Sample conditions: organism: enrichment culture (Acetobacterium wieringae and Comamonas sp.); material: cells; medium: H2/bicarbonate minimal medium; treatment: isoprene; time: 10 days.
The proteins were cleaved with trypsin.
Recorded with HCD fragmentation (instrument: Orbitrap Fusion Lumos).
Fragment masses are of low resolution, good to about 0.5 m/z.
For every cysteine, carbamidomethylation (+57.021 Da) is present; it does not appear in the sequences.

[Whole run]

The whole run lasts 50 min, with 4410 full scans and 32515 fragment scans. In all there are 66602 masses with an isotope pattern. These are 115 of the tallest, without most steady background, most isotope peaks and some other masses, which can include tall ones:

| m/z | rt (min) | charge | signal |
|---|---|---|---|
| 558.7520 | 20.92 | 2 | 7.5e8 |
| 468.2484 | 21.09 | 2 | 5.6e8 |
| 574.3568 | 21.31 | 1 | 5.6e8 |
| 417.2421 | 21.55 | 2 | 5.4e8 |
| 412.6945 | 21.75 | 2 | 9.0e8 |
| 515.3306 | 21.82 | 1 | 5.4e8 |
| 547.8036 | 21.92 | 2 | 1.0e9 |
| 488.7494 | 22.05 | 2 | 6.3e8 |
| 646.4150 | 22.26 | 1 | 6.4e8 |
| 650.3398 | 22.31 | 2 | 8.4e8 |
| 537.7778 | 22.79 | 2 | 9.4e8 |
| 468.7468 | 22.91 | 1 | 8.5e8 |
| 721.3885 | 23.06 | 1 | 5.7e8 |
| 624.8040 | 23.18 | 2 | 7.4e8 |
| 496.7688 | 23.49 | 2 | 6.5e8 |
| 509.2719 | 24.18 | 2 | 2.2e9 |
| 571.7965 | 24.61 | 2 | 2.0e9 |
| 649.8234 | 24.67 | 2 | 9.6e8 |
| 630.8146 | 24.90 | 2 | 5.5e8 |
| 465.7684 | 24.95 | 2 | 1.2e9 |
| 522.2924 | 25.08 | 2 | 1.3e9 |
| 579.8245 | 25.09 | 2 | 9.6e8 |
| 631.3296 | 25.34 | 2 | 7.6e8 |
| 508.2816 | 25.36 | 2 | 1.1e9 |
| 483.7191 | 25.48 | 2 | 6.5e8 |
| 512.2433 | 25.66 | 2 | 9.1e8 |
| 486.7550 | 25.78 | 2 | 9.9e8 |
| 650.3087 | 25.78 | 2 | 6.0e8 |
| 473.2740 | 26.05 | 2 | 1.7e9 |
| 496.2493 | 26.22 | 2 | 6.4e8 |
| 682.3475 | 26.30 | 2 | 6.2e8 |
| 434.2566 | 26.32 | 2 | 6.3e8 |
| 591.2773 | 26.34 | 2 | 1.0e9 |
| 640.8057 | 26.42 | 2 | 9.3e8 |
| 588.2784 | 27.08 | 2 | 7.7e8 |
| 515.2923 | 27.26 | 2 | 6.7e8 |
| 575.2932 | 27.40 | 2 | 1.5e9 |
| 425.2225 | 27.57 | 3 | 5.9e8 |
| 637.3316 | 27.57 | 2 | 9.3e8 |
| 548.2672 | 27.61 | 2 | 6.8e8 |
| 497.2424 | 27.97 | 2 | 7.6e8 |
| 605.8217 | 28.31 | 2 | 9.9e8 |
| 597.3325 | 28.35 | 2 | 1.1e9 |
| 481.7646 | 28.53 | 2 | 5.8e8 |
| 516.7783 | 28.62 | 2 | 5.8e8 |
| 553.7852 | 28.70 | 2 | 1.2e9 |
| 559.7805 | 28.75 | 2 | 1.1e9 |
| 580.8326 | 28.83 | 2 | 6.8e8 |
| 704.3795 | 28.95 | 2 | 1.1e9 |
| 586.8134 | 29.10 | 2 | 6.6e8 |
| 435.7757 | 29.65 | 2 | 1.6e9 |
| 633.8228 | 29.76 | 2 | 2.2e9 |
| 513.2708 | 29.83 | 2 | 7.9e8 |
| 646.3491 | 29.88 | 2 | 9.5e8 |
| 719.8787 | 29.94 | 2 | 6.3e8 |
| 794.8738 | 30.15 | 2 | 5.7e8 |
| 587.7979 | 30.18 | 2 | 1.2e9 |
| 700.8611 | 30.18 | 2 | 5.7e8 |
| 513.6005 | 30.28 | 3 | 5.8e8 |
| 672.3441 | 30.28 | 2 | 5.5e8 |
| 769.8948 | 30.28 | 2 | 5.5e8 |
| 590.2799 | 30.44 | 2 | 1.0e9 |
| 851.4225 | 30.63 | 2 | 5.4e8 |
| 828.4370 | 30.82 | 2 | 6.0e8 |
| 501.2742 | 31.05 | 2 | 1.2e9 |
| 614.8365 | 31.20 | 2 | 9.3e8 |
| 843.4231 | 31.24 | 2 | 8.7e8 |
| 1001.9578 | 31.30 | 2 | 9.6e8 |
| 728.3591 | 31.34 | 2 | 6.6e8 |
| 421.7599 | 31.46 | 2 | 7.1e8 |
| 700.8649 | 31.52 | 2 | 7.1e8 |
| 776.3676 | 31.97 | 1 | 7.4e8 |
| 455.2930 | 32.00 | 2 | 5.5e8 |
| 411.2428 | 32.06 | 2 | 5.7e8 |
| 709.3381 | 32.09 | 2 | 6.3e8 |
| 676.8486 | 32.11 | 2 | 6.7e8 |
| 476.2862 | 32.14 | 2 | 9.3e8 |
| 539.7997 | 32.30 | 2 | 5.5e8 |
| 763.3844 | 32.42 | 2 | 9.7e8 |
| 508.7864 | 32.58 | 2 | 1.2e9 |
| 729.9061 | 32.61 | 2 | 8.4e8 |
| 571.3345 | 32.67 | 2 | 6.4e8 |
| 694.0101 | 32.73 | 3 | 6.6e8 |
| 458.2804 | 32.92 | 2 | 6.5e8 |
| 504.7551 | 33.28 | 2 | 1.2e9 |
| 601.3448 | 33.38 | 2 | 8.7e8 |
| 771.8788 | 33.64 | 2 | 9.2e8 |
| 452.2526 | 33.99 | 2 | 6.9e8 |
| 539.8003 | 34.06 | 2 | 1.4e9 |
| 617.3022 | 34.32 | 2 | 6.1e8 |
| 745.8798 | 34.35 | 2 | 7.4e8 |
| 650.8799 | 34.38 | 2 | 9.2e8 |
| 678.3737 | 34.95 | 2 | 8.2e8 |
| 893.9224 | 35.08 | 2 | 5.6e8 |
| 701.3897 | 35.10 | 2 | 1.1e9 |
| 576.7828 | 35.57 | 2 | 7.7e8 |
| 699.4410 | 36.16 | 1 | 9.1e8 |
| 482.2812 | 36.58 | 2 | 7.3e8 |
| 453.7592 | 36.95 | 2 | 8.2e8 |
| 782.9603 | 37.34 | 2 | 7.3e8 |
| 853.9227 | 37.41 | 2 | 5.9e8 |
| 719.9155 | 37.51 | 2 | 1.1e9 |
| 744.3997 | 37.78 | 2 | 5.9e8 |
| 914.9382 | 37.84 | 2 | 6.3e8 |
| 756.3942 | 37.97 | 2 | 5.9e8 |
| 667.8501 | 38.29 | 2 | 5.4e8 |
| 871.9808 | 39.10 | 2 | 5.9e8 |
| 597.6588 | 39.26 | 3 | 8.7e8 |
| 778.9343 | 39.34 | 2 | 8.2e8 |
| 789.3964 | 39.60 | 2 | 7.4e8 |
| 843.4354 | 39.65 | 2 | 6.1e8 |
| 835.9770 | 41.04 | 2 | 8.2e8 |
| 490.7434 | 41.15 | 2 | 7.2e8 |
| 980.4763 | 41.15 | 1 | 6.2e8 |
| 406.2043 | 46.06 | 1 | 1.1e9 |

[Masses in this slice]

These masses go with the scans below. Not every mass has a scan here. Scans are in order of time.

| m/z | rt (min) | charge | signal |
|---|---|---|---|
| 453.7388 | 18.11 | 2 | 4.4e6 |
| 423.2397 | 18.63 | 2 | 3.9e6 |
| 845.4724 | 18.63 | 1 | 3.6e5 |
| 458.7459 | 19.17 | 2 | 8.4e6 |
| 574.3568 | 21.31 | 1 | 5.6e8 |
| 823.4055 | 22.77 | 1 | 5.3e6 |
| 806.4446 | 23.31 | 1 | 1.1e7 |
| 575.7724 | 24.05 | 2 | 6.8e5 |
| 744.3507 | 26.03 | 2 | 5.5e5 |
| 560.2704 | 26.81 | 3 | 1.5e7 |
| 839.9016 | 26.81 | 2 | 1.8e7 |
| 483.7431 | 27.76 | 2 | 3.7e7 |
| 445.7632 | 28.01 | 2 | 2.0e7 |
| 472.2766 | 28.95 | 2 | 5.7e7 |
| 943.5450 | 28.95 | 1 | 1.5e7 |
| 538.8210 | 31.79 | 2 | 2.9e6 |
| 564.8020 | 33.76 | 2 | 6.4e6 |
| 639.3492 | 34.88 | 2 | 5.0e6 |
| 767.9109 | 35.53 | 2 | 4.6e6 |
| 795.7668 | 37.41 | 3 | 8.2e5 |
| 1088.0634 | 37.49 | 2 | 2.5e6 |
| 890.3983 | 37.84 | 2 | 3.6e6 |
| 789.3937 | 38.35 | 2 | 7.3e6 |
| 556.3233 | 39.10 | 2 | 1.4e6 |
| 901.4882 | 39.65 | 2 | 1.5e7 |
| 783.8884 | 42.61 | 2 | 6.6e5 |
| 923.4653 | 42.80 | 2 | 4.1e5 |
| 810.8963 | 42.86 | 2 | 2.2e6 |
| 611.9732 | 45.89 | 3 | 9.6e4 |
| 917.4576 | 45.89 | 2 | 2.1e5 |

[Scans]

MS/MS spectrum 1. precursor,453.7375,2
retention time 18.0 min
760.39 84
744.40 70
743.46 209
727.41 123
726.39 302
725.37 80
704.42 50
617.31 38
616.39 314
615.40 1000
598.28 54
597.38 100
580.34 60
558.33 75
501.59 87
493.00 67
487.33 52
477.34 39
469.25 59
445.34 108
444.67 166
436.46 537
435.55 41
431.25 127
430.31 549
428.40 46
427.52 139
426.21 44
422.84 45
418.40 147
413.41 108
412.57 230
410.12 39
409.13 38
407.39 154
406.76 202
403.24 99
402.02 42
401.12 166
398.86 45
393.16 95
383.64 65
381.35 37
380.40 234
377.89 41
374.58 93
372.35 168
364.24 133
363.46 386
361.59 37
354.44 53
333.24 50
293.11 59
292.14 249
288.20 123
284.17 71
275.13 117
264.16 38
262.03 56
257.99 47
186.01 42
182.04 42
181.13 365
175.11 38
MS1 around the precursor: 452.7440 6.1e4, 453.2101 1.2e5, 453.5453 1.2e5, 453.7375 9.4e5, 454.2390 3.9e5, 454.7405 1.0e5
Annotated peaks:
262.03  y2
264.16  a2
275.13  b2-NH3
292.14  b2
333.24  y3
430.31  y4
431.25  y4+i
444.67  precursor-H2O^2
477.34  b4
558.33  y5
597.38  y6-H2O
615.40  y6
616.39  y6+i
725.37  y7-H2O
743.46  y7
744.40  y7+i
760.39  b7
Call: YQGKPADK (0.99)

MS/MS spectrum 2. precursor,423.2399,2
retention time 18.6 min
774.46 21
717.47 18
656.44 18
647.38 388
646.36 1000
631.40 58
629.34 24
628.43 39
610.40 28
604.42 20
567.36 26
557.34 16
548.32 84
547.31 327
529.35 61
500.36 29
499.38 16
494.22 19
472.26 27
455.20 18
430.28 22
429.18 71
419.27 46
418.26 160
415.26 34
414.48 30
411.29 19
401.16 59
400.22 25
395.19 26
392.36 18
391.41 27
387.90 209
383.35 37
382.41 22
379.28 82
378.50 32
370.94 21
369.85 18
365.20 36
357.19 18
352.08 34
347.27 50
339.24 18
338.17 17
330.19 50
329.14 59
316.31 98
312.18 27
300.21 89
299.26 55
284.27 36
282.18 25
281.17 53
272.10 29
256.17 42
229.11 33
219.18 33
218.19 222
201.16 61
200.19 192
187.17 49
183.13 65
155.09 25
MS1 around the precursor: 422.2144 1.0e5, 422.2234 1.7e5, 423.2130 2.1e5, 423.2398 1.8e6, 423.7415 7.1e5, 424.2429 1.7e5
Annotated peaks:
183.13  b2-NH3
200.19  b2
218.19  y2
281.17  b3-H2O
299.26  b3
347.27  y3
387.90  y7^2
418.26  y4
419.27  y4+i
529.35  y5-H2O
547.31  y5
548.32  y5+i
610.40  b6-H2O
646.36  y6
647.38  y6+i
774.46  y7
Call: AKVEAEAK (0.99)

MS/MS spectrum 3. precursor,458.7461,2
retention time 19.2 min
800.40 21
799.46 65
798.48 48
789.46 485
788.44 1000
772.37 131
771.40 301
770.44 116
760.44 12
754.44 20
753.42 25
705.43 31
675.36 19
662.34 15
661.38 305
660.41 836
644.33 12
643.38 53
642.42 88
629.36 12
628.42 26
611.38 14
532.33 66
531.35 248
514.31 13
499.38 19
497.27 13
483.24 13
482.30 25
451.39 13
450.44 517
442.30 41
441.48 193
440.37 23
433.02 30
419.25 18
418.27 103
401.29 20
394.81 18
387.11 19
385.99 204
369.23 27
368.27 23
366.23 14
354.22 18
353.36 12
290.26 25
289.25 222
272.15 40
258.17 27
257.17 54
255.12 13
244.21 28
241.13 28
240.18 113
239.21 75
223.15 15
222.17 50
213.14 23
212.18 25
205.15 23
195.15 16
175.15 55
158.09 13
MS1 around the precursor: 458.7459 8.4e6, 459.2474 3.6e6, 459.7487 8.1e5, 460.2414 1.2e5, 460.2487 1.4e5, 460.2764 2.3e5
Annotated peaks:
175.15  y1
239.21  b2-H2O
240.18  b2-NH3
257.17  b2
272.15  y2-NH3
289.25  y2
368.27  b3-H2O
369.23  b3-NH3
385.99  y6-H2O^2
401.29  y3-NH3
418.27  y3
419.25  y3+i
482.30  b4-NH3
531.35  y4
532.33  y4+i
628.42  b5
629.36  b5+i
642.42  y5-H2O
660.41  y5
661.38  y5+i
770.44  y6-H2O
771.40  y6-NH3
772.37  y6-NH3+i
788.44  y6
789.46  y6+i
Call: KQELENR (0.99)

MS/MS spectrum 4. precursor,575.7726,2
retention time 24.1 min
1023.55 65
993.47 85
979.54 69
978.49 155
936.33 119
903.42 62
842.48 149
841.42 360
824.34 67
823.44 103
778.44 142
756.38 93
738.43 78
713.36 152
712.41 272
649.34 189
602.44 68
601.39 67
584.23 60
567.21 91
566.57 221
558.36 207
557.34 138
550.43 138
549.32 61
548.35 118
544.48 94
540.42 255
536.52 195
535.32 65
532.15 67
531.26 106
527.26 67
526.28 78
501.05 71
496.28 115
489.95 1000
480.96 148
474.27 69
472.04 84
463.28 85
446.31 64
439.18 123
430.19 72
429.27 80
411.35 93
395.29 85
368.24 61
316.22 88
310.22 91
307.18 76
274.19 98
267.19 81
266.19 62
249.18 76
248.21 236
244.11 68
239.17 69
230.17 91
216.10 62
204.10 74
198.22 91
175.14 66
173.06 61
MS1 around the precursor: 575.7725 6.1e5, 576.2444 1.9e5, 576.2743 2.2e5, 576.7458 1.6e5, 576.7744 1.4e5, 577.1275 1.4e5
Annotated peaks:
173.06  b2
230.17  y2-H2O
248.21  y2
310.22  b3
395.29  y3
439.18  b4
489.95  y8^2
496.28  y4
526.28  b5
540.42  y9^2
712.41  y6
713.36  y6+i
738.43  b7-H2O
756.38  b7
823.44  y7-H2O
841.42  y7
842.48  y7+i
903.42  b8
978.49  y8
979.54  y8+i
Call: ATHESETFTK (0.99)

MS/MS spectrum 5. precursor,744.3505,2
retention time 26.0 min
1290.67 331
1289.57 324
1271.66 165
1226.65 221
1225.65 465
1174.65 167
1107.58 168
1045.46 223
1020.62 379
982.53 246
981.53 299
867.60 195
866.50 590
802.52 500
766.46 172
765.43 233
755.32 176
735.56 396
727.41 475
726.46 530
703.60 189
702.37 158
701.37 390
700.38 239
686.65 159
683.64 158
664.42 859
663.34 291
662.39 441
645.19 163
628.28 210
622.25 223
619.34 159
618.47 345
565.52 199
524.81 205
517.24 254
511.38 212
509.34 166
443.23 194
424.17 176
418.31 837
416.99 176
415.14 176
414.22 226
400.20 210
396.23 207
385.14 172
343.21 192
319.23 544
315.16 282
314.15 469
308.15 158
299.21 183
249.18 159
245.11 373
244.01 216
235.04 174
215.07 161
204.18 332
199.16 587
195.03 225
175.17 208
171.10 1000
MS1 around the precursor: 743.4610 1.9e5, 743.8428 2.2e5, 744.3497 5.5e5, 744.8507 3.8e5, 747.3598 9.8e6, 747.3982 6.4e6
Annotated peaks: nothing assigned
Call: unknown

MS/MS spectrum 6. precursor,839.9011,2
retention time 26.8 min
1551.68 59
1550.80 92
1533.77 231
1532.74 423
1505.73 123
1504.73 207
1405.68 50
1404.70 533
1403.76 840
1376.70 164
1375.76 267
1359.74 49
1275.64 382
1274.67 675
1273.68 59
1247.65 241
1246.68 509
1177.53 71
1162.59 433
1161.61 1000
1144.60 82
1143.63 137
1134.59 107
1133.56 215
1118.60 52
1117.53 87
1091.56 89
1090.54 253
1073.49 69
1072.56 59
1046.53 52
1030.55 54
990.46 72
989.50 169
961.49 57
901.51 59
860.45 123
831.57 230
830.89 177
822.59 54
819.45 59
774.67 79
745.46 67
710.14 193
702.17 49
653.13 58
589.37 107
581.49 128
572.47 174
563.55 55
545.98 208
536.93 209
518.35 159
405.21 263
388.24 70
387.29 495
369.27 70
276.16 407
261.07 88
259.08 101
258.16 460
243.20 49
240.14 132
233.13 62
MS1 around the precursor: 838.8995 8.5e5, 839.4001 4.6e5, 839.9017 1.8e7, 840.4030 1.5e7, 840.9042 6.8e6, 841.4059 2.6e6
Annotated peaks:
233.13  a2
243.20  b2-H2O
258.16  y2-H2O
261.07  b2
276.16  y2
387.29  y3-H2O
405.21  y3
518.35  y4
536.93  y9-H2O^2 or b9-H2O^2
545.98  y9^2 or b9^2
581.49  b10^2
589.37  y5 or b5
653.13  y11^2
710.14  y12^2
745.46  b6
774.67  y13^2
819.45  y7
830.89  precursor-H2O^2
860.45  b7
961.49  a8
989.50  b8
990.46  b8+i
1090.54  y9 or b9
1133.56  a10
1143.63  b10-H2O
1144.60  b10-H2O+i
1161.61  b10
1162.59  b10+i
1246.68  a11
1274.67  b11
1275.64  b11+i
1403.76  b12
1404.70  b12+i
1504.73  a13
1532.74  b13
1533.77  b13+i
Call: MENTLRDETAIEEK (0.99)

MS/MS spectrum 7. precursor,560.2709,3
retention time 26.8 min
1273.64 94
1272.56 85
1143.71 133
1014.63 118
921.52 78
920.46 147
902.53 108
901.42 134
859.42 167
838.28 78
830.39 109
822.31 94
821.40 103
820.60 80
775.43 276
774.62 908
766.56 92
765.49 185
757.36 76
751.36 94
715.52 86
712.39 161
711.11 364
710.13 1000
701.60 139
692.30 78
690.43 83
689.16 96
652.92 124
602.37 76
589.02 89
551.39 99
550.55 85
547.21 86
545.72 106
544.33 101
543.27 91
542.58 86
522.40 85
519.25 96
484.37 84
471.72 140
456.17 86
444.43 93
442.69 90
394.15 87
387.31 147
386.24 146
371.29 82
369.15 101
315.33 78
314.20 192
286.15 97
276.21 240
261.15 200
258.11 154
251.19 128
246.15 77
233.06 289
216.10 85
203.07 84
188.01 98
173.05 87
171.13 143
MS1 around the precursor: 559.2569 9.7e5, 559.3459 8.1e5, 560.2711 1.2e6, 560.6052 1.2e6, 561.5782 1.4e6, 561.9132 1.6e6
The same neutral mass as scan 6, in a different charge state and at about the same time. Shared peaks include that scan's b2, y2, y11^2, y12^2 and y13^2.
Annotated peaks:
203.07  y3^2
233.06  a2
258.11  y2-H2O
261.15  b2
276.21  y2
545.72  y9^2 or b9^2
602.37  y10^2
652.92  y11^2
690.43  y6
710.13  y12^2
774.62  y13^2
Call: MENTLRDETAIEEK (0.99)

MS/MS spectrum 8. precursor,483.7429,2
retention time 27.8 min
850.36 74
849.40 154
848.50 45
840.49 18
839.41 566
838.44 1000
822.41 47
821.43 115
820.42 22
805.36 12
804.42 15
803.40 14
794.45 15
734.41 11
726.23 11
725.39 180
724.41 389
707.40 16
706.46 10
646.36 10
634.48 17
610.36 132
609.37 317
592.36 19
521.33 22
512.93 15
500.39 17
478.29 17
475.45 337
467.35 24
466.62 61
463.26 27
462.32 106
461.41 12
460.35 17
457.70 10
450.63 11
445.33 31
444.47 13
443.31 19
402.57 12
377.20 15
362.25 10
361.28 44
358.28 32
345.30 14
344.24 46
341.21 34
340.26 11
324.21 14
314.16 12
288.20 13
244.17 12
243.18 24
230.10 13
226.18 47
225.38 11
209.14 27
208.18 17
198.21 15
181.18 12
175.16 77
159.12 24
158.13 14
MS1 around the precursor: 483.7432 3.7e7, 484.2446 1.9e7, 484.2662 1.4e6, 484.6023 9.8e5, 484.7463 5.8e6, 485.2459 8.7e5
Annotated peaks:
159.12  immonium W
175.16  y1
226.18  b2-NH3
243.18  b2
341.21  b3-NH3
344.24  y2-NH3
358.28  b3
361.28  y2
362.25  y2+i
445.33  y3-NH3
462.32  y3
463.26  y3+i
609.37  y4
610.36  y4+i
724.41  y5
725.39  y5+i
820.42  y6-H2O
821.43  y6-NH3
822.41  y6-NH3+i
838.44  y6
839.41  y6+i
Call: KNDFTWR (0.99)

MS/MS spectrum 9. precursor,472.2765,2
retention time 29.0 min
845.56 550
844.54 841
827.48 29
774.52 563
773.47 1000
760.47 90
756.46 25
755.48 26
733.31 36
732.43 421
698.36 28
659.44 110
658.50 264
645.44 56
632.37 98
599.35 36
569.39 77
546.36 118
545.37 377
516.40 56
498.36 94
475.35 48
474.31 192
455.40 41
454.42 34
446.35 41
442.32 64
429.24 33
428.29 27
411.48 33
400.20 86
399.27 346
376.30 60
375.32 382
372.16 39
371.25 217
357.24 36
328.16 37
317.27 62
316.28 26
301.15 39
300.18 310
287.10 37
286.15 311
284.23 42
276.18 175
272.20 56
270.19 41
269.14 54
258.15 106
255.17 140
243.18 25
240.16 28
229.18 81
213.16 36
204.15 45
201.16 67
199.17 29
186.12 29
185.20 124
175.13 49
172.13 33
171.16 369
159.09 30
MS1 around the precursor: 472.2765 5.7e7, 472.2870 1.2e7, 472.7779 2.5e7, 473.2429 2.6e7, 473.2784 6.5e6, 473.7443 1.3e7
Annotated peaks:
171.16  b2
258.15  a3 or y2-H2O
276.18  y2
286.15  b3
357.24  y3-H2O
371.25  a4
375.32  y3
376.30  y3+i
399.27  b4
400.20  b4+i
442.32  a5
474.31  y4
475.35  y4+i
545.37  y5
546.36  y5+i
569.39  b6
658.50  y6
659.44  y6+i
755.48  y7-H2O
773.47  y7
774.52  y7+i
827.48  y8-NH3
844.54  y8
845.56  y8+i
Call: VADLAVVEK (0.99)

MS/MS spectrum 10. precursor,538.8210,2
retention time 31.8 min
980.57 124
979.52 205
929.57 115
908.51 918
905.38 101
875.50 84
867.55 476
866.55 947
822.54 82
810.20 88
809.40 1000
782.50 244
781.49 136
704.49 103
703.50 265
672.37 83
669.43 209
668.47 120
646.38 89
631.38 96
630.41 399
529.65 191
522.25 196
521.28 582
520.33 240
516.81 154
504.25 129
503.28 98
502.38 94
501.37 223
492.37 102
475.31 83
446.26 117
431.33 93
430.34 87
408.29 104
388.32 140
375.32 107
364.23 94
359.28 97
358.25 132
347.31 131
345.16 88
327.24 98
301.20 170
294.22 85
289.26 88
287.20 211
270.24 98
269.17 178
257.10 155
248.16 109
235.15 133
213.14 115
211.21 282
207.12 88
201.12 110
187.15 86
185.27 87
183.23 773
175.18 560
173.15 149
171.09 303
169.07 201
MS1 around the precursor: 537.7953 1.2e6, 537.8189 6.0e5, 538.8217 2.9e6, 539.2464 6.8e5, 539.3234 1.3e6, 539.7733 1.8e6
Annotated peaks:
183.23  a2
211.21  b2
248.16  y2
347.31  y3
431.33  b4
446.26  y4
646.38  y6
703.50  y7
704.49  y7+i
866.55  y8
867.55  y8+i
979.52  y9
980.57  y9+i
Call: PIYGSIVVTK (0.99)

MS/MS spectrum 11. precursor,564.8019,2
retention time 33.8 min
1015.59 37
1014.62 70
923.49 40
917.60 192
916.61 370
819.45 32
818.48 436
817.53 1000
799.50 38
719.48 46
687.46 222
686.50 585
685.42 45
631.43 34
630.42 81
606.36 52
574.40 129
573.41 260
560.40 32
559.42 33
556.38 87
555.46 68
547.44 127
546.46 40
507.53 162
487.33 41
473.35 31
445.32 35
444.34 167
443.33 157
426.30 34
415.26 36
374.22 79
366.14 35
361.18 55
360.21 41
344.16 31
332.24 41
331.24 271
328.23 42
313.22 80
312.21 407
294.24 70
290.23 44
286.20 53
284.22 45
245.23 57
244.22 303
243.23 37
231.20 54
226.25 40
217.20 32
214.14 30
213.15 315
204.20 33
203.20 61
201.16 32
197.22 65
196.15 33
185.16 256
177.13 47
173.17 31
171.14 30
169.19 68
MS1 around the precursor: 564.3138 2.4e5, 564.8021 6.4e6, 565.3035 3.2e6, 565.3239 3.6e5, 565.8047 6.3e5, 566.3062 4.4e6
Annotated peaks:
185.16  a2
213.15  b2
226.25  y2-H2O
244.22  y2
284.22  a3
294.24  b3-H2O
312.21  b3
331.24  y3
415.26  a4
443.33  b4
444.34  y4
445.32  y4+i
507.53  y9^2
555.46  y5-H2O
573.41  y5
574.40  y5+i
685.42  b6
686.50  y6
687.46  y6+i
799.50  y7-H2O
817.53  y7
818.48  y7+i
916.61  y8
917.60  y8+i
Call: DPVMIEISPK (0.99)

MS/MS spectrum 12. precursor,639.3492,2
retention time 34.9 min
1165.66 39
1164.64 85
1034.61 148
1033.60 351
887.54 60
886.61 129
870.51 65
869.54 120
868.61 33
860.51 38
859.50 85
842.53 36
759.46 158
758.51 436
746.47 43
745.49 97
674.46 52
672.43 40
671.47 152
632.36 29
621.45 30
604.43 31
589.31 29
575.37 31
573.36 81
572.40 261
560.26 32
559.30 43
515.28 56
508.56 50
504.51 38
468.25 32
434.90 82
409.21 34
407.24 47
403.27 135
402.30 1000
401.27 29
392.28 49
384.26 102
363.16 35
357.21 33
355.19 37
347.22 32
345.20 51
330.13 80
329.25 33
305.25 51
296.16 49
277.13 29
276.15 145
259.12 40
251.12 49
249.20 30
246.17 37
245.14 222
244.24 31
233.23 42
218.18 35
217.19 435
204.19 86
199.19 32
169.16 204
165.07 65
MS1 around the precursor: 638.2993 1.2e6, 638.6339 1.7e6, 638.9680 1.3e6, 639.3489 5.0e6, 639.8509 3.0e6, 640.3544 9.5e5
Annotated peaks:
204.19  y2
217.19  a2
245.14  b2
305.25  y3
384.26  y4-H2O
392.28  b3
402.30  y4
403.27  y4+i
434.90  y9-H2O^2
515.28  y5
572.40  y6
573.36  y6+i
589.31  b5-H2O
671.47  y7
672.43  y7+i
745.49  b7-H2O
758.51  y8
759.46  y8+i
859.50  b8-NH3
860.51  b8-NH3+i
868.61  y9-H2O
869.54  y9-NH3
870.51  y9-NH3+i
886.61  y9
887.54  y9+i
1033.60  y10
1034.61  y10+i
1164.64  y11
1165.66  y11+i
Call: IMFQSVGIPTGK (0.99)

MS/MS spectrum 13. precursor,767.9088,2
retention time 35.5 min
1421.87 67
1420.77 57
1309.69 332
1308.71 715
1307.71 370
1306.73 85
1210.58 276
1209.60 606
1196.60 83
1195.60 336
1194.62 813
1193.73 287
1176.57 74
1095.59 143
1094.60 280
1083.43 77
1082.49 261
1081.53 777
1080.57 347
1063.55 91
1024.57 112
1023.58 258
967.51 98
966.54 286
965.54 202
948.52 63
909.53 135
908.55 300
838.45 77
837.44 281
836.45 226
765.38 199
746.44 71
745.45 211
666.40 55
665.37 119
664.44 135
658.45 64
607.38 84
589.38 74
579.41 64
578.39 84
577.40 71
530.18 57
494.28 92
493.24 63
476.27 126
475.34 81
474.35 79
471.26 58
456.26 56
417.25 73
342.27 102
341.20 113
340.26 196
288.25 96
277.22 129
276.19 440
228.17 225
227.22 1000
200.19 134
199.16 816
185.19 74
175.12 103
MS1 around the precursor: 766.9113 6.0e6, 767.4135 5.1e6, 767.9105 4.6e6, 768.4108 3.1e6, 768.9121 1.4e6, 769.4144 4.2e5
Annotated peaks:
175.12  y1
199.16  a2
227.22  b2
288.25  y2
417.25  y3
494.28  b5-H2O
658.45  y5
745.45  y6
746.44  y6+i
908.55  y7
909.53  y7+i
1023.58  y8
1024.57  y8+i
1094.60  y9
1095.59  y9+i
1209.60  y10
1210.58  y10+i
1308.71  y11
1309.69  y11+i
1421.87  y12
Call: ILVDADYSQIELR (0.99)

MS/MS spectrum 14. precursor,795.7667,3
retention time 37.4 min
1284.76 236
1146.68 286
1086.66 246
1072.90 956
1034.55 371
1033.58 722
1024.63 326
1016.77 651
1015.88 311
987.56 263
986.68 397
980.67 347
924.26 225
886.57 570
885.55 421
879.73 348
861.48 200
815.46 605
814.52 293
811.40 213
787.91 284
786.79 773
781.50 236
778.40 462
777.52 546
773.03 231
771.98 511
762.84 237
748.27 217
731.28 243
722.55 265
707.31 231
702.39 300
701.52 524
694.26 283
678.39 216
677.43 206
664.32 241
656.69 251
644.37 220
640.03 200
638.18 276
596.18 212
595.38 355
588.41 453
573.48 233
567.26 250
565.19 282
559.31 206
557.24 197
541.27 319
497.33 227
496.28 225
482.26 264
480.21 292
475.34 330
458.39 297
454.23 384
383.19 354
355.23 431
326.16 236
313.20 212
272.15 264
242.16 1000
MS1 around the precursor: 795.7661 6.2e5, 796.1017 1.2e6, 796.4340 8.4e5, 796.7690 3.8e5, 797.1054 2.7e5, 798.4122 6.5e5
Annotated peaks:
242.16  b2
355.23  b3
475.34  y4
541.27  b5
588.41  y5
701.52  y6
702.39  y6+i
707.31  y13^2
777.52  b15-H2O^2
786.79  b15^2
814.52  y7
879.73  y16^2
885.55  y8
980.67  y18^2
986.68  y9
987.56  y9+i
1015.88  y19^2
1072.90  y20^2
1284.76  y12
Call: LQLADSSEKEAQVTALLLAQEK (0.99)

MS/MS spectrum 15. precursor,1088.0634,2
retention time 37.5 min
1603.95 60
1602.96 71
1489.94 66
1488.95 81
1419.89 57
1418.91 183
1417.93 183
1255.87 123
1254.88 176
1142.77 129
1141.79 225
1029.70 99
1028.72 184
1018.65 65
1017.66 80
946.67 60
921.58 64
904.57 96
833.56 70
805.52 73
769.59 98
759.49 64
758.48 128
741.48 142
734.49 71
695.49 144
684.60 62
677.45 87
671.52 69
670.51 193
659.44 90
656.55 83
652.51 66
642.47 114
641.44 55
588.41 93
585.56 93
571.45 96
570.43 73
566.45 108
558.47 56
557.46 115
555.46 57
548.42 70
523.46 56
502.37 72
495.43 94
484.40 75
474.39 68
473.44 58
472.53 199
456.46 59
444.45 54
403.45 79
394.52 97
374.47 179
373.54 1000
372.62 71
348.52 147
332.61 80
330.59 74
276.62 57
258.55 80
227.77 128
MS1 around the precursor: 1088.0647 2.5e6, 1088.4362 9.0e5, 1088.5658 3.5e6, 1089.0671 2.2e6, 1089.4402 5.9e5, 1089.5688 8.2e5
Annotated peaks:
373.54  y3
374.47  y3+i
472.53  y4
473.44  y4+i
474.39  a5
484.40  b5-H2O
502.37  b5
555.46  b6-H2O
571.45  y10^2
585.56  y5
659.44  a7
670.51  b7-NH3
671.52  b7-NH3+i
684.60  y6
741.48  b8-NH3
758.48  b8
759.49  b8+i
904.57  b9-NH3
921.58  b9
1017.66  b10-NH3
1018.65  b10-NH3+i
1028.72  y9
1029.70  y9+i
1141.79  y10
1142.77  y10+i
1254.88  y11
1255.87  y11+i
1417.93  y12
1418.91  y12+i
1488.95  y13
1489.94  y13+i
1602.96  y14
1603.95  y14+i
Call: VASEDANAYILSQEVLVPEK (0.99)

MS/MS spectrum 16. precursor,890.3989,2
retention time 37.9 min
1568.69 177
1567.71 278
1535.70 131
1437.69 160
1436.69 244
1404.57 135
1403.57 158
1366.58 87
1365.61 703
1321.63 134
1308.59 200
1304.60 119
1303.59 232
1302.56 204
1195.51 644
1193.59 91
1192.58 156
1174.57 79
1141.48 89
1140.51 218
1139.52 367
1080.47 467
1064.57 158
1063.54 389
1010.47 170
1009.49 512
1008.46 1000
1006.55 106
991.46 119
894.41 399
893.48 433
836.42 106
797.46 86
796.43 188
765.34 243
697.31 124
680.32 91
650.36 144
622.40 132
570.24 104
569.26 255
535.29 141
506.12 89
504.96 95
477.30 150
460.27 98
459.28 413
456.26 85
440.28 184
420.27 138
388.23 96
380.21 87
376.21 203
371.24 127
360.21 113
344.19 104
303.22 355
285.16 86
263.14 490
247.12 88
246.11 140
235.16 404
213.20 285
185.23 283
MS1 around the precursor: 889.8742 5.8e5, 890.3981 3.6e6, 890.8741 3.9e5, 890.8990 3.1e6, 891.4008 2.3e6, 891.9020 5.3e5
Annotated peaks:
185.23  a2
213.20  b2
344.19  b3
420.27  y3
459.28  b4
460.27  b4+i
535.29  y4
650.36  y5
836.42  y6
893.48  y7
1006.55  y8
1063.54  y9
1064.57  y9+i
1174.57  y10-H2O
1192.58  y10
1193.59  y10+i
1303.59  y11-H2O
1321.63  y11
1436.69  y12
1437.69  y12+i
1567.71  y13
1568.69  y13+i
Call: VLMDEEGLGWDDSWK (0.99)

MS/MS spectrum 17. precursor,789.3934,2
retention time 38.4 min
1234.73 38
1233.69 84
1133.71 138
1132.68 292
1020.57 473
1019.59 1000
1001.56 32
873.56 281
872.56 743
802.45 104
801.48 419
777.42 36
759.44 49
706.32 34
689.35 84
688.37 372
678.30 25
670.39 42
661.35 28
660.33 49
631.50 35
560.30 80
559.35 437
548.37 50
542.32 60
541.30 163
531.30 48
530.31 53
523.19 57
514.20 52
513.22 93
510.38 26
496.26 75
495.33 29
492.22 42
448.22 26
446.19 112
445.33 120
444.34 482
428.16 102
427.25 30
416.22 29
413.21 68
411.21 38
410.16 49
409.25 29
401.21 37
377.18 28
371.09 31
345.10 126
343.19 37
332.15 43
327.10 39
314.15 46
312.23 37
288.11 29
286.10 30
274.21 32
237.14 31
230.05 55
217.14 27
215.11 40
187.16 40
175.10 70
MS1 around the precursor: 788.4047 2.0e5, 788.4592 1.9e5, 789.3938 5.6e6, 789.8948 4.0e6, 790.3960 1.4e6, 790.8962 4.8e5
Annotated peaks:
175.10  y1
230.05  b3
274.21  y2
327.10  b4-H2O
345.10  b4
427.25  y4-NH3
428.16  b5-H2O
444.34  y4
445.33  y4+i
446.19  b5
541.30  b6-H2O or y5-H2O
559.35  y5
560.30  y5+i
670.39  y6-H2O
678.30  a7
688.37  y6
689.35  y6+i
706.32  b7
759.44  b8-H2O
777.42  b8
801.48  y7
802.45  y7+i
872.56  y8
873.56  y8+i
1019.59  y9
1020.57  y9+i
1132.68  y10
1133.71  y10+i
1233.69  y11
1234.73  y11+i
Call: GGDDTLFALEDGIVR (0.99)

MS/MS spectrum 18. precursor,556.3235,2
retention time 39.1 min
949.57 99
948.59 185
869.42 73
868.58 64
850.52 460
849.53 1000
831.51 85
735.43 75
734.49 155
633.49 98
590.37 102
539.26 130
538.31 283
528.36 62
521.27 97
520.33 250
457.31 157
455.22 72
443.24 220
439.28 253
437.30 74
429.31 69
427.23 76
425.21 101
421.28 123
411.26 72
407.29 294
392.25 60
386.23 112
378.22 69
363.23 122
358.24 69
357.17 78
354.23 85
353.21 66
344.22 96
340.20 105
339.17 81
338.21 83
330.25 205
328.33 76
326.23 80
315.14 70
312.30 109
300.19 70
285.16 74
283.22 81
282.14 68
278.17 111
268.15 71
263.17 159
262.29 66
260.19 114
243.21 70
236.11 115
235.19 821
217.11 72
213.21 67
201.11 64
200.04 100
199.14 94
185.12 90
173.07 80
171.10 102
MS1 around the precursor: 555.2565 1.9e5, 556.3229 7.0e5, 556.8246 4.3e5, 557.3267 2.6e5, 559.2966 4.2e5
Annotated peaks:
235.19  a2
243.21  y2-NH3
260.19  y2
263.17  b2
378.22  b3
407.29  y3
520.33  y4
521.27  y4+i
633.49  y5
734.49  y6
735.43  y6+i
831.51  y7-H2O
849.53  y7
850.52  y7+i
948.59  y8
949.57  y8+i
Call: YVDTLIFLK (0.99)

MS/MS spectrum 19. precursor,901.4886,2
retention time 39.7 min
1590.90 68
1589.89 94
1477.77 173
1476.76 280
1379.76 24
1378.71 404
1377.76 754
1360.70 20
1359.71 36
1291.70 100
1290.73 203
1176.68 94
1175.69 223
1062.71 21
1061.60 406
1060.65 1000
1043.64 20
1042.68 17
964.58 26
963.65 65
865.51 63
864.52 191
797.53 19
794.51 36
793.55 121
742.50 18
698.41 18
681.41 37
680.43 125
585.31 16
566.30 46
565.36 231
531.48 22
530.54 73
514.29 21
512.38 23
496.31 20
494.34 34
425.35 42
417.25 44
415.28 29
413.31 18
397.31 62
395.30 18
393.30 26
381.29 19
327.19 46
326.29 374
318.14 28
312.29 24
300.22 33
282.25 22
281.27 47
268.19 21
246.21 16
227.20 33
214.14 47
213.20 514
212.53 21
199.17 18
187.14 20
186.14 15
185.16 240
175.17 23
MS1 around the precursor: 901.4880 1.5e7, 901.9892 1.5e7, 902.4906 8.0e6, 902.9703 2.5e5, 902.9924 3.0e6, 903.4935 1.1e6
Annotated peaks:
175.17  y1
185.16  a2
213.20  b2
246.21  y2
326.29  b3
393.30  y3
397.31  a4
425.35  b4
494.34  y4
512.38  b5
565.36  y5
566.30  y5+i
680.43  y6
681.41  y6+i
742.50  b7
793.55  y7
794.51  y7+i
864.52  y8
865.51  y8+i
963.65  y9
964.58  y9+i
1042.68  y10-H2O
1043.64  y10-NH3
1060.65  y10
1061.60  y10+i
1175.69  y11
1176.68  y11+i
1290.73  y12
1291.70  y12+i
1359.71  y13-H2O
1377.76  y13
1378.71  y13+i
1476.76  y14
1477.77  y14+i
1589.89  y15
1590.90  y15+i
Call: VLLVSDDPVALDATFAR (0.99)

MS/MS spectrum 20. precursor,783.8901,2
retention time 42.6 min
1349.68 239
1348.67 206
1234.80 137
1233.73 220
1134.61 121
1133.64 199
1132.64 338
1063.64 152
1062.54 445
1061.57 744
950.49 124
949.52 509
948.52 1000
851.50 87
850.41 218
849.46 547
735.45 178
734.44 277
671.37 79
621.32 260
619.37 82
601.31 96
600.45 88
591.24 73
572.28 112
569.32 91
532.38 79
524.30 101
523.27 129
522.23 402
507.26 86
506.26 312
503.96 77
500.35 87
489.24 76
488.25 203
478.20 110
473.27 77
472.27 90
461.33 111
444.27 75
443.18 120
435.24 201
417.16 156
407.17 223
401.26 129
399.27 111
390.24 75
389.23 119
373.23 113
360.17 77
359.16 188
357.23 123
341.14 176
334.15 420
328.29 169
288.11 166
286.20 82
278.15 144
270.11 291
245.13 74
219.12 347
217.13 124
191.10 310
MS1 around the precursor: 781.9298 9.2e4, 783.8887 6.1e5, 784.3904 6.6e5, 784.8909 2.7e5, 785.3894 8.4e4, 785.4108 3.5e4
Annotated peaks:
191.10  a2
219.12  b2
278.15  y2
334.15  b3
389.23  y3-H2O
407.17  y3 or a4
417.16  b4-H2O
435.24  b4
478.20  a5
488.25  b5-H2O
506.26  b5
507.26  b5+i
522.23  y4
523.27  y4+i
591.24  a6
601.31  b6-H2O
619.37  b6
621.32  y5
734.44  y6
849.46  y7
850.41  y7+i
948.52  y8
949.52  y8+i
1061.57  y9
1062.54  y9+i
1132.64  y10
1133.64  y10+i
1233.73  y11
1234.80  y11+i
1348.67  y12
Call: FADTAIVDLVDEMK (0.99)

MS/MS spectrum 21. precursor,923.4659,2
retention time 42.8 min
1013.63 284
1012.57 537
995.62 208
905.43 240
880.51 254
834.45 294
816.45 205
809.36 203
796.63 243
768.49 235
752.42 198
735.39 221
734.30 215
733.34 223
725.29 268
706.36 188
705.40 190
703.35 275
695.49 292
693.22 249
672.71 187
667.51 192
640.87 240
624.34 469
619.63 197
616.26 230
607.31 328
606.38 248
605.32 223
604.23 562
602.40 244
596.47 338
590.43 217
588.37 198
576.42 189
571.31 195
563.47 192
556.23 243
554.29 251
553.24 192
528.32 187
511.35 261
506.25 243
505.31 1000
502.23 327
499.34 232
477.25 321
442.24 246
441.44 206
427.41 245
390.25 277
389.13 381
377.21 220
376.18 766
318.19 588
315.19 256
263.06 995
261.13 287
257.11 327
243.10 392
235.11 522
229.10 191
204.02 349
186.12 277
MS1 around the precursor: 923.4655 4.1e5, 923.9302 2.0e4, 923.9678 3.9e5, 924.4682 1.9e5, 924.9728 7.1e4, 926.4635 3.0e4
Annotated peaks:
186.12  y2-H2O
204.02  y2
235.11  a2
243.10  y3-H2O
261.13  y3
263.06  b2
318.19  y4
376.18  b3
377.21  b3+i
389.13  y5
477.25  a4
502.23  y6
505.31  b4
506.25  b4+i
604.23  b5
605.32  b5+i
616.26  y7
703.35  y8
705.40  a6
733.34  b6
816.45  y9
834.45  b7
1012.57  y11
1013.63  y11+i
Call: DFIEVETPVLSNLAGGAN (0.99)

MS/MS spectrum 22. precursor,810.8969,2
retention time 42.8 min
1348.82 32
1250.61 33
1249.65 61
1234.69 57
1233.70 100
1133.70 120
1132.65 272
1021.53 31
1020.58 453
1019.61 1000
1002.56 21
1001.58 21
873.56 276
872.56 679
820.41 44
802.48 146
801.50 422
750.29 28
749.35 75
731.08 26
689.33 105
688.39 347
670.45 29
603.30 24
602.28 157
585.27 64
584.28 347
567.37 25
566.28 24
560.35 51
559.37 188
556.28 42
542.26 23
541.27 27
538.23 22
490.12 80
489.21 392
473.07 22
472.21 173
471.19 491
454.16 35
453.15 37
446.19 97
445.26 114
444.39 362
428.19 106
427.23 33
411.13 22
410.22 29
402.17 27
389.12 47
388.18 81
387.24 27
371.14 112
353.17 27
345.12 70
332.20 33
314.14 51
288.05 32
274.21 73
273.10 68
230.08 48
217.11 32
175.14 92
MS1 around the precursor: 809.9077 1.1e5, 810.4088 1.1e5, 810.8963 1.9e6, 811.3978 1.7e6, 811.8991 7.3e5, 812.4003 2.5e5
Compared with scan 17, this peptide measures about 43.01 Da heavier. The peaks in common include that scan's y4, y5, y6, y7, y8, y9, y10 and y11. Shifted by that mass: scan 17's b3 to 273.10, b4 to 388.18, b5 to 489.21, b7 to 749.35, b8 to 820.41.
Annotated peaks:
175.14  y1
273.10  b3
274.21  y2
371.14  b4-NH3
387.24  y3
388.18  b4
427.23  y4-NH3
444.39  y4
445.26  y4+i
471.19  b5-H2O
472.21  b5-H2O+i
489.21  b5
490.12  b5+i
541.27  y5-H2O
559.37  y5
560.35  y5+i
584.28  b6-H2O
602.28  b6
603.30  b6+i
670.45  y6-H2O
688.39  y6
689.33  y6+i
749.35  b7
750.29  b7+i
801.50  y7
802.48  y7+i
820.41  b8
872.56  y8
873.56  y8+i
1001.58  y9-H2O
1019.61  y9
1020.58  y9+i
1132.65  y10
1133.70  y10+i
1233.70  y11
1348.82  y12
Call: (carb)-GGDDTLFALEDGIVR (0.80); alternatively other (0.20)

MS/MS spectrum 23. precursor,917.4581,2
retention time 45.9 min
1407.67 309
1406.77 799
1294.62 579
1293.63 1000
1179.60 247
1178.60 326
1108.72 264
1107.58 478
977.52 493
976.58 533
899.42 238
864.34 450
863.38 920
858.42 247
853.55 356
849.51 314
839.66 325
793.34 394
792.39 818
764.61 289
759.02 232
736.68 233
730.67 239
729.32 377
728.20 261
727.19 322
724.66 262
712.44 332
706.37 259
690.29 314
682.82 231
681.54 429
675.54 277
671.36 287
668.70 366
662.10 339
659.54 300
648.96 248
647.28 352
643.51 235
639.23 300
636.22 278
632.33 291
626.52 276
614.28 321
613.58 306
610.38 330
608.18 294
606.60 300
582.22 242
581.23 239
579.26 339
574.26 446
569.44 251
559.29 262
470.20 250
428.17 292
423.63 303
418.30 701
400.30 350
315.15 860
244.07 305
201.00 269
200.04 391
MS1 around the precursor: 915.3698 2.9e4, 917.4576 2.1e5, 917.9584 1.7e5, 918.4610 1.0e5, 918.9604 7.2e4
Annotated peaks:
200.04  b2
315.15  b3
418.30  y4
428.17  b4
574.26  y6
639.23  b6-NH3
647.28  y13^2
727.19  b7
792.39  y8
793.34  y8+i
858.42  b8
863.38  y9
864.34  y9+i
976.58  y10
1107.58  y11
1108.72  y11+i
1178.60  y12
1179.60  y12+i
1293.63  y13
1294.62  y13+i
1406.77  y14
1407.67  y14+i
Call: AQDILDAMIASMGVVGDK (0.99)

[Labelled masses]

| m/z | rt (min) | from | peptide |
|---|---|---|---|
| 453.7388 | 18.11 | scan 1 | YQGKPADK |
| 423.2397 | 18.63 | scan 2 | AKVEAEAK |
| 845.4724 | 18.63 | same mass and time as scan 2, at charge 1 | AKVEAEAK |
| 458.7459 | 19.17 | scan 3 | KQELENR |
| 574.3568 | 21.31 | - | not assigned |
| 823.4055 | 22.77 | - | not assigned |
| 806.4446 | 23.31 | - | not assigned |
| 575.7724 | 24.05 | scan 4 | ATHESETFTK |
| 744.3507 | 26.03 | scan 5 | not assigned |
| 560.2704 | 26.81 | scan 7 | MENTLRDETAIEEK |
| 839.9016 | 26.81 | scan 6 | MENTLRDETAIEEK |
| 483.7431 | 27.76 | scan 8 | KNDFTWR |
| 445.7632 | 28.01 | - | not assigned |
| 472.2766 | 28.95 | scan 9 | VADLAVVEK |
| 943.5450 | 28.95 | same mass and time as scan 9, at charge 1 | VADLAVVEK |
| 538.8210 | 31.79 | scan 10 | PIYGSIVVTK |
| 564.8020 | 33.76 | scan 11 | DPVMIEISPK |
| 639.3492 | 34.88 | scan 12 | IMFQSVGIPTGK |
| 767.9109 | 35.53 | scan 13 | ILVDADYSQIELR |
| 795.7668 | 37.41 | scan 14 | LQLADSSEKEAQVTALLLAQEK |
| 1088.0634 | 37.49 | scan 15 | VASEDANAYILSQEVLVPEK |
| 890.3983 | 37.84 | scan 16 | VLMDEEGLGWDDSWK |
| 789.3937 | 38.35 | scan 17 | GGDDTLFALEDGIVR |
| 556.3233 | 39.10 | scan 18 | YVDTLIFLK |
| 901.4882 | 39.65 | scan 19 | VLLVSDDPVALDATFAR |
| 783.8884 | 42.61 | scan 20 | FADTAIVDLVDEMK |
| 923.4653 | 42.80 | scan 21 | DFIEVETPVLSNLAGGAN |
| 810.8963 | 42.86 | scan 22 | (carb)-GGDDTLFALEDGIVR (uncertain) |
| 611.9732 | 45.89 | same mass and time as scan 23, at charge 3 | AQDILDAMIASMGVVGDK |
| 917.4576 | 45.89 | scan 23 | AQDILDAMIASMGVVGDK |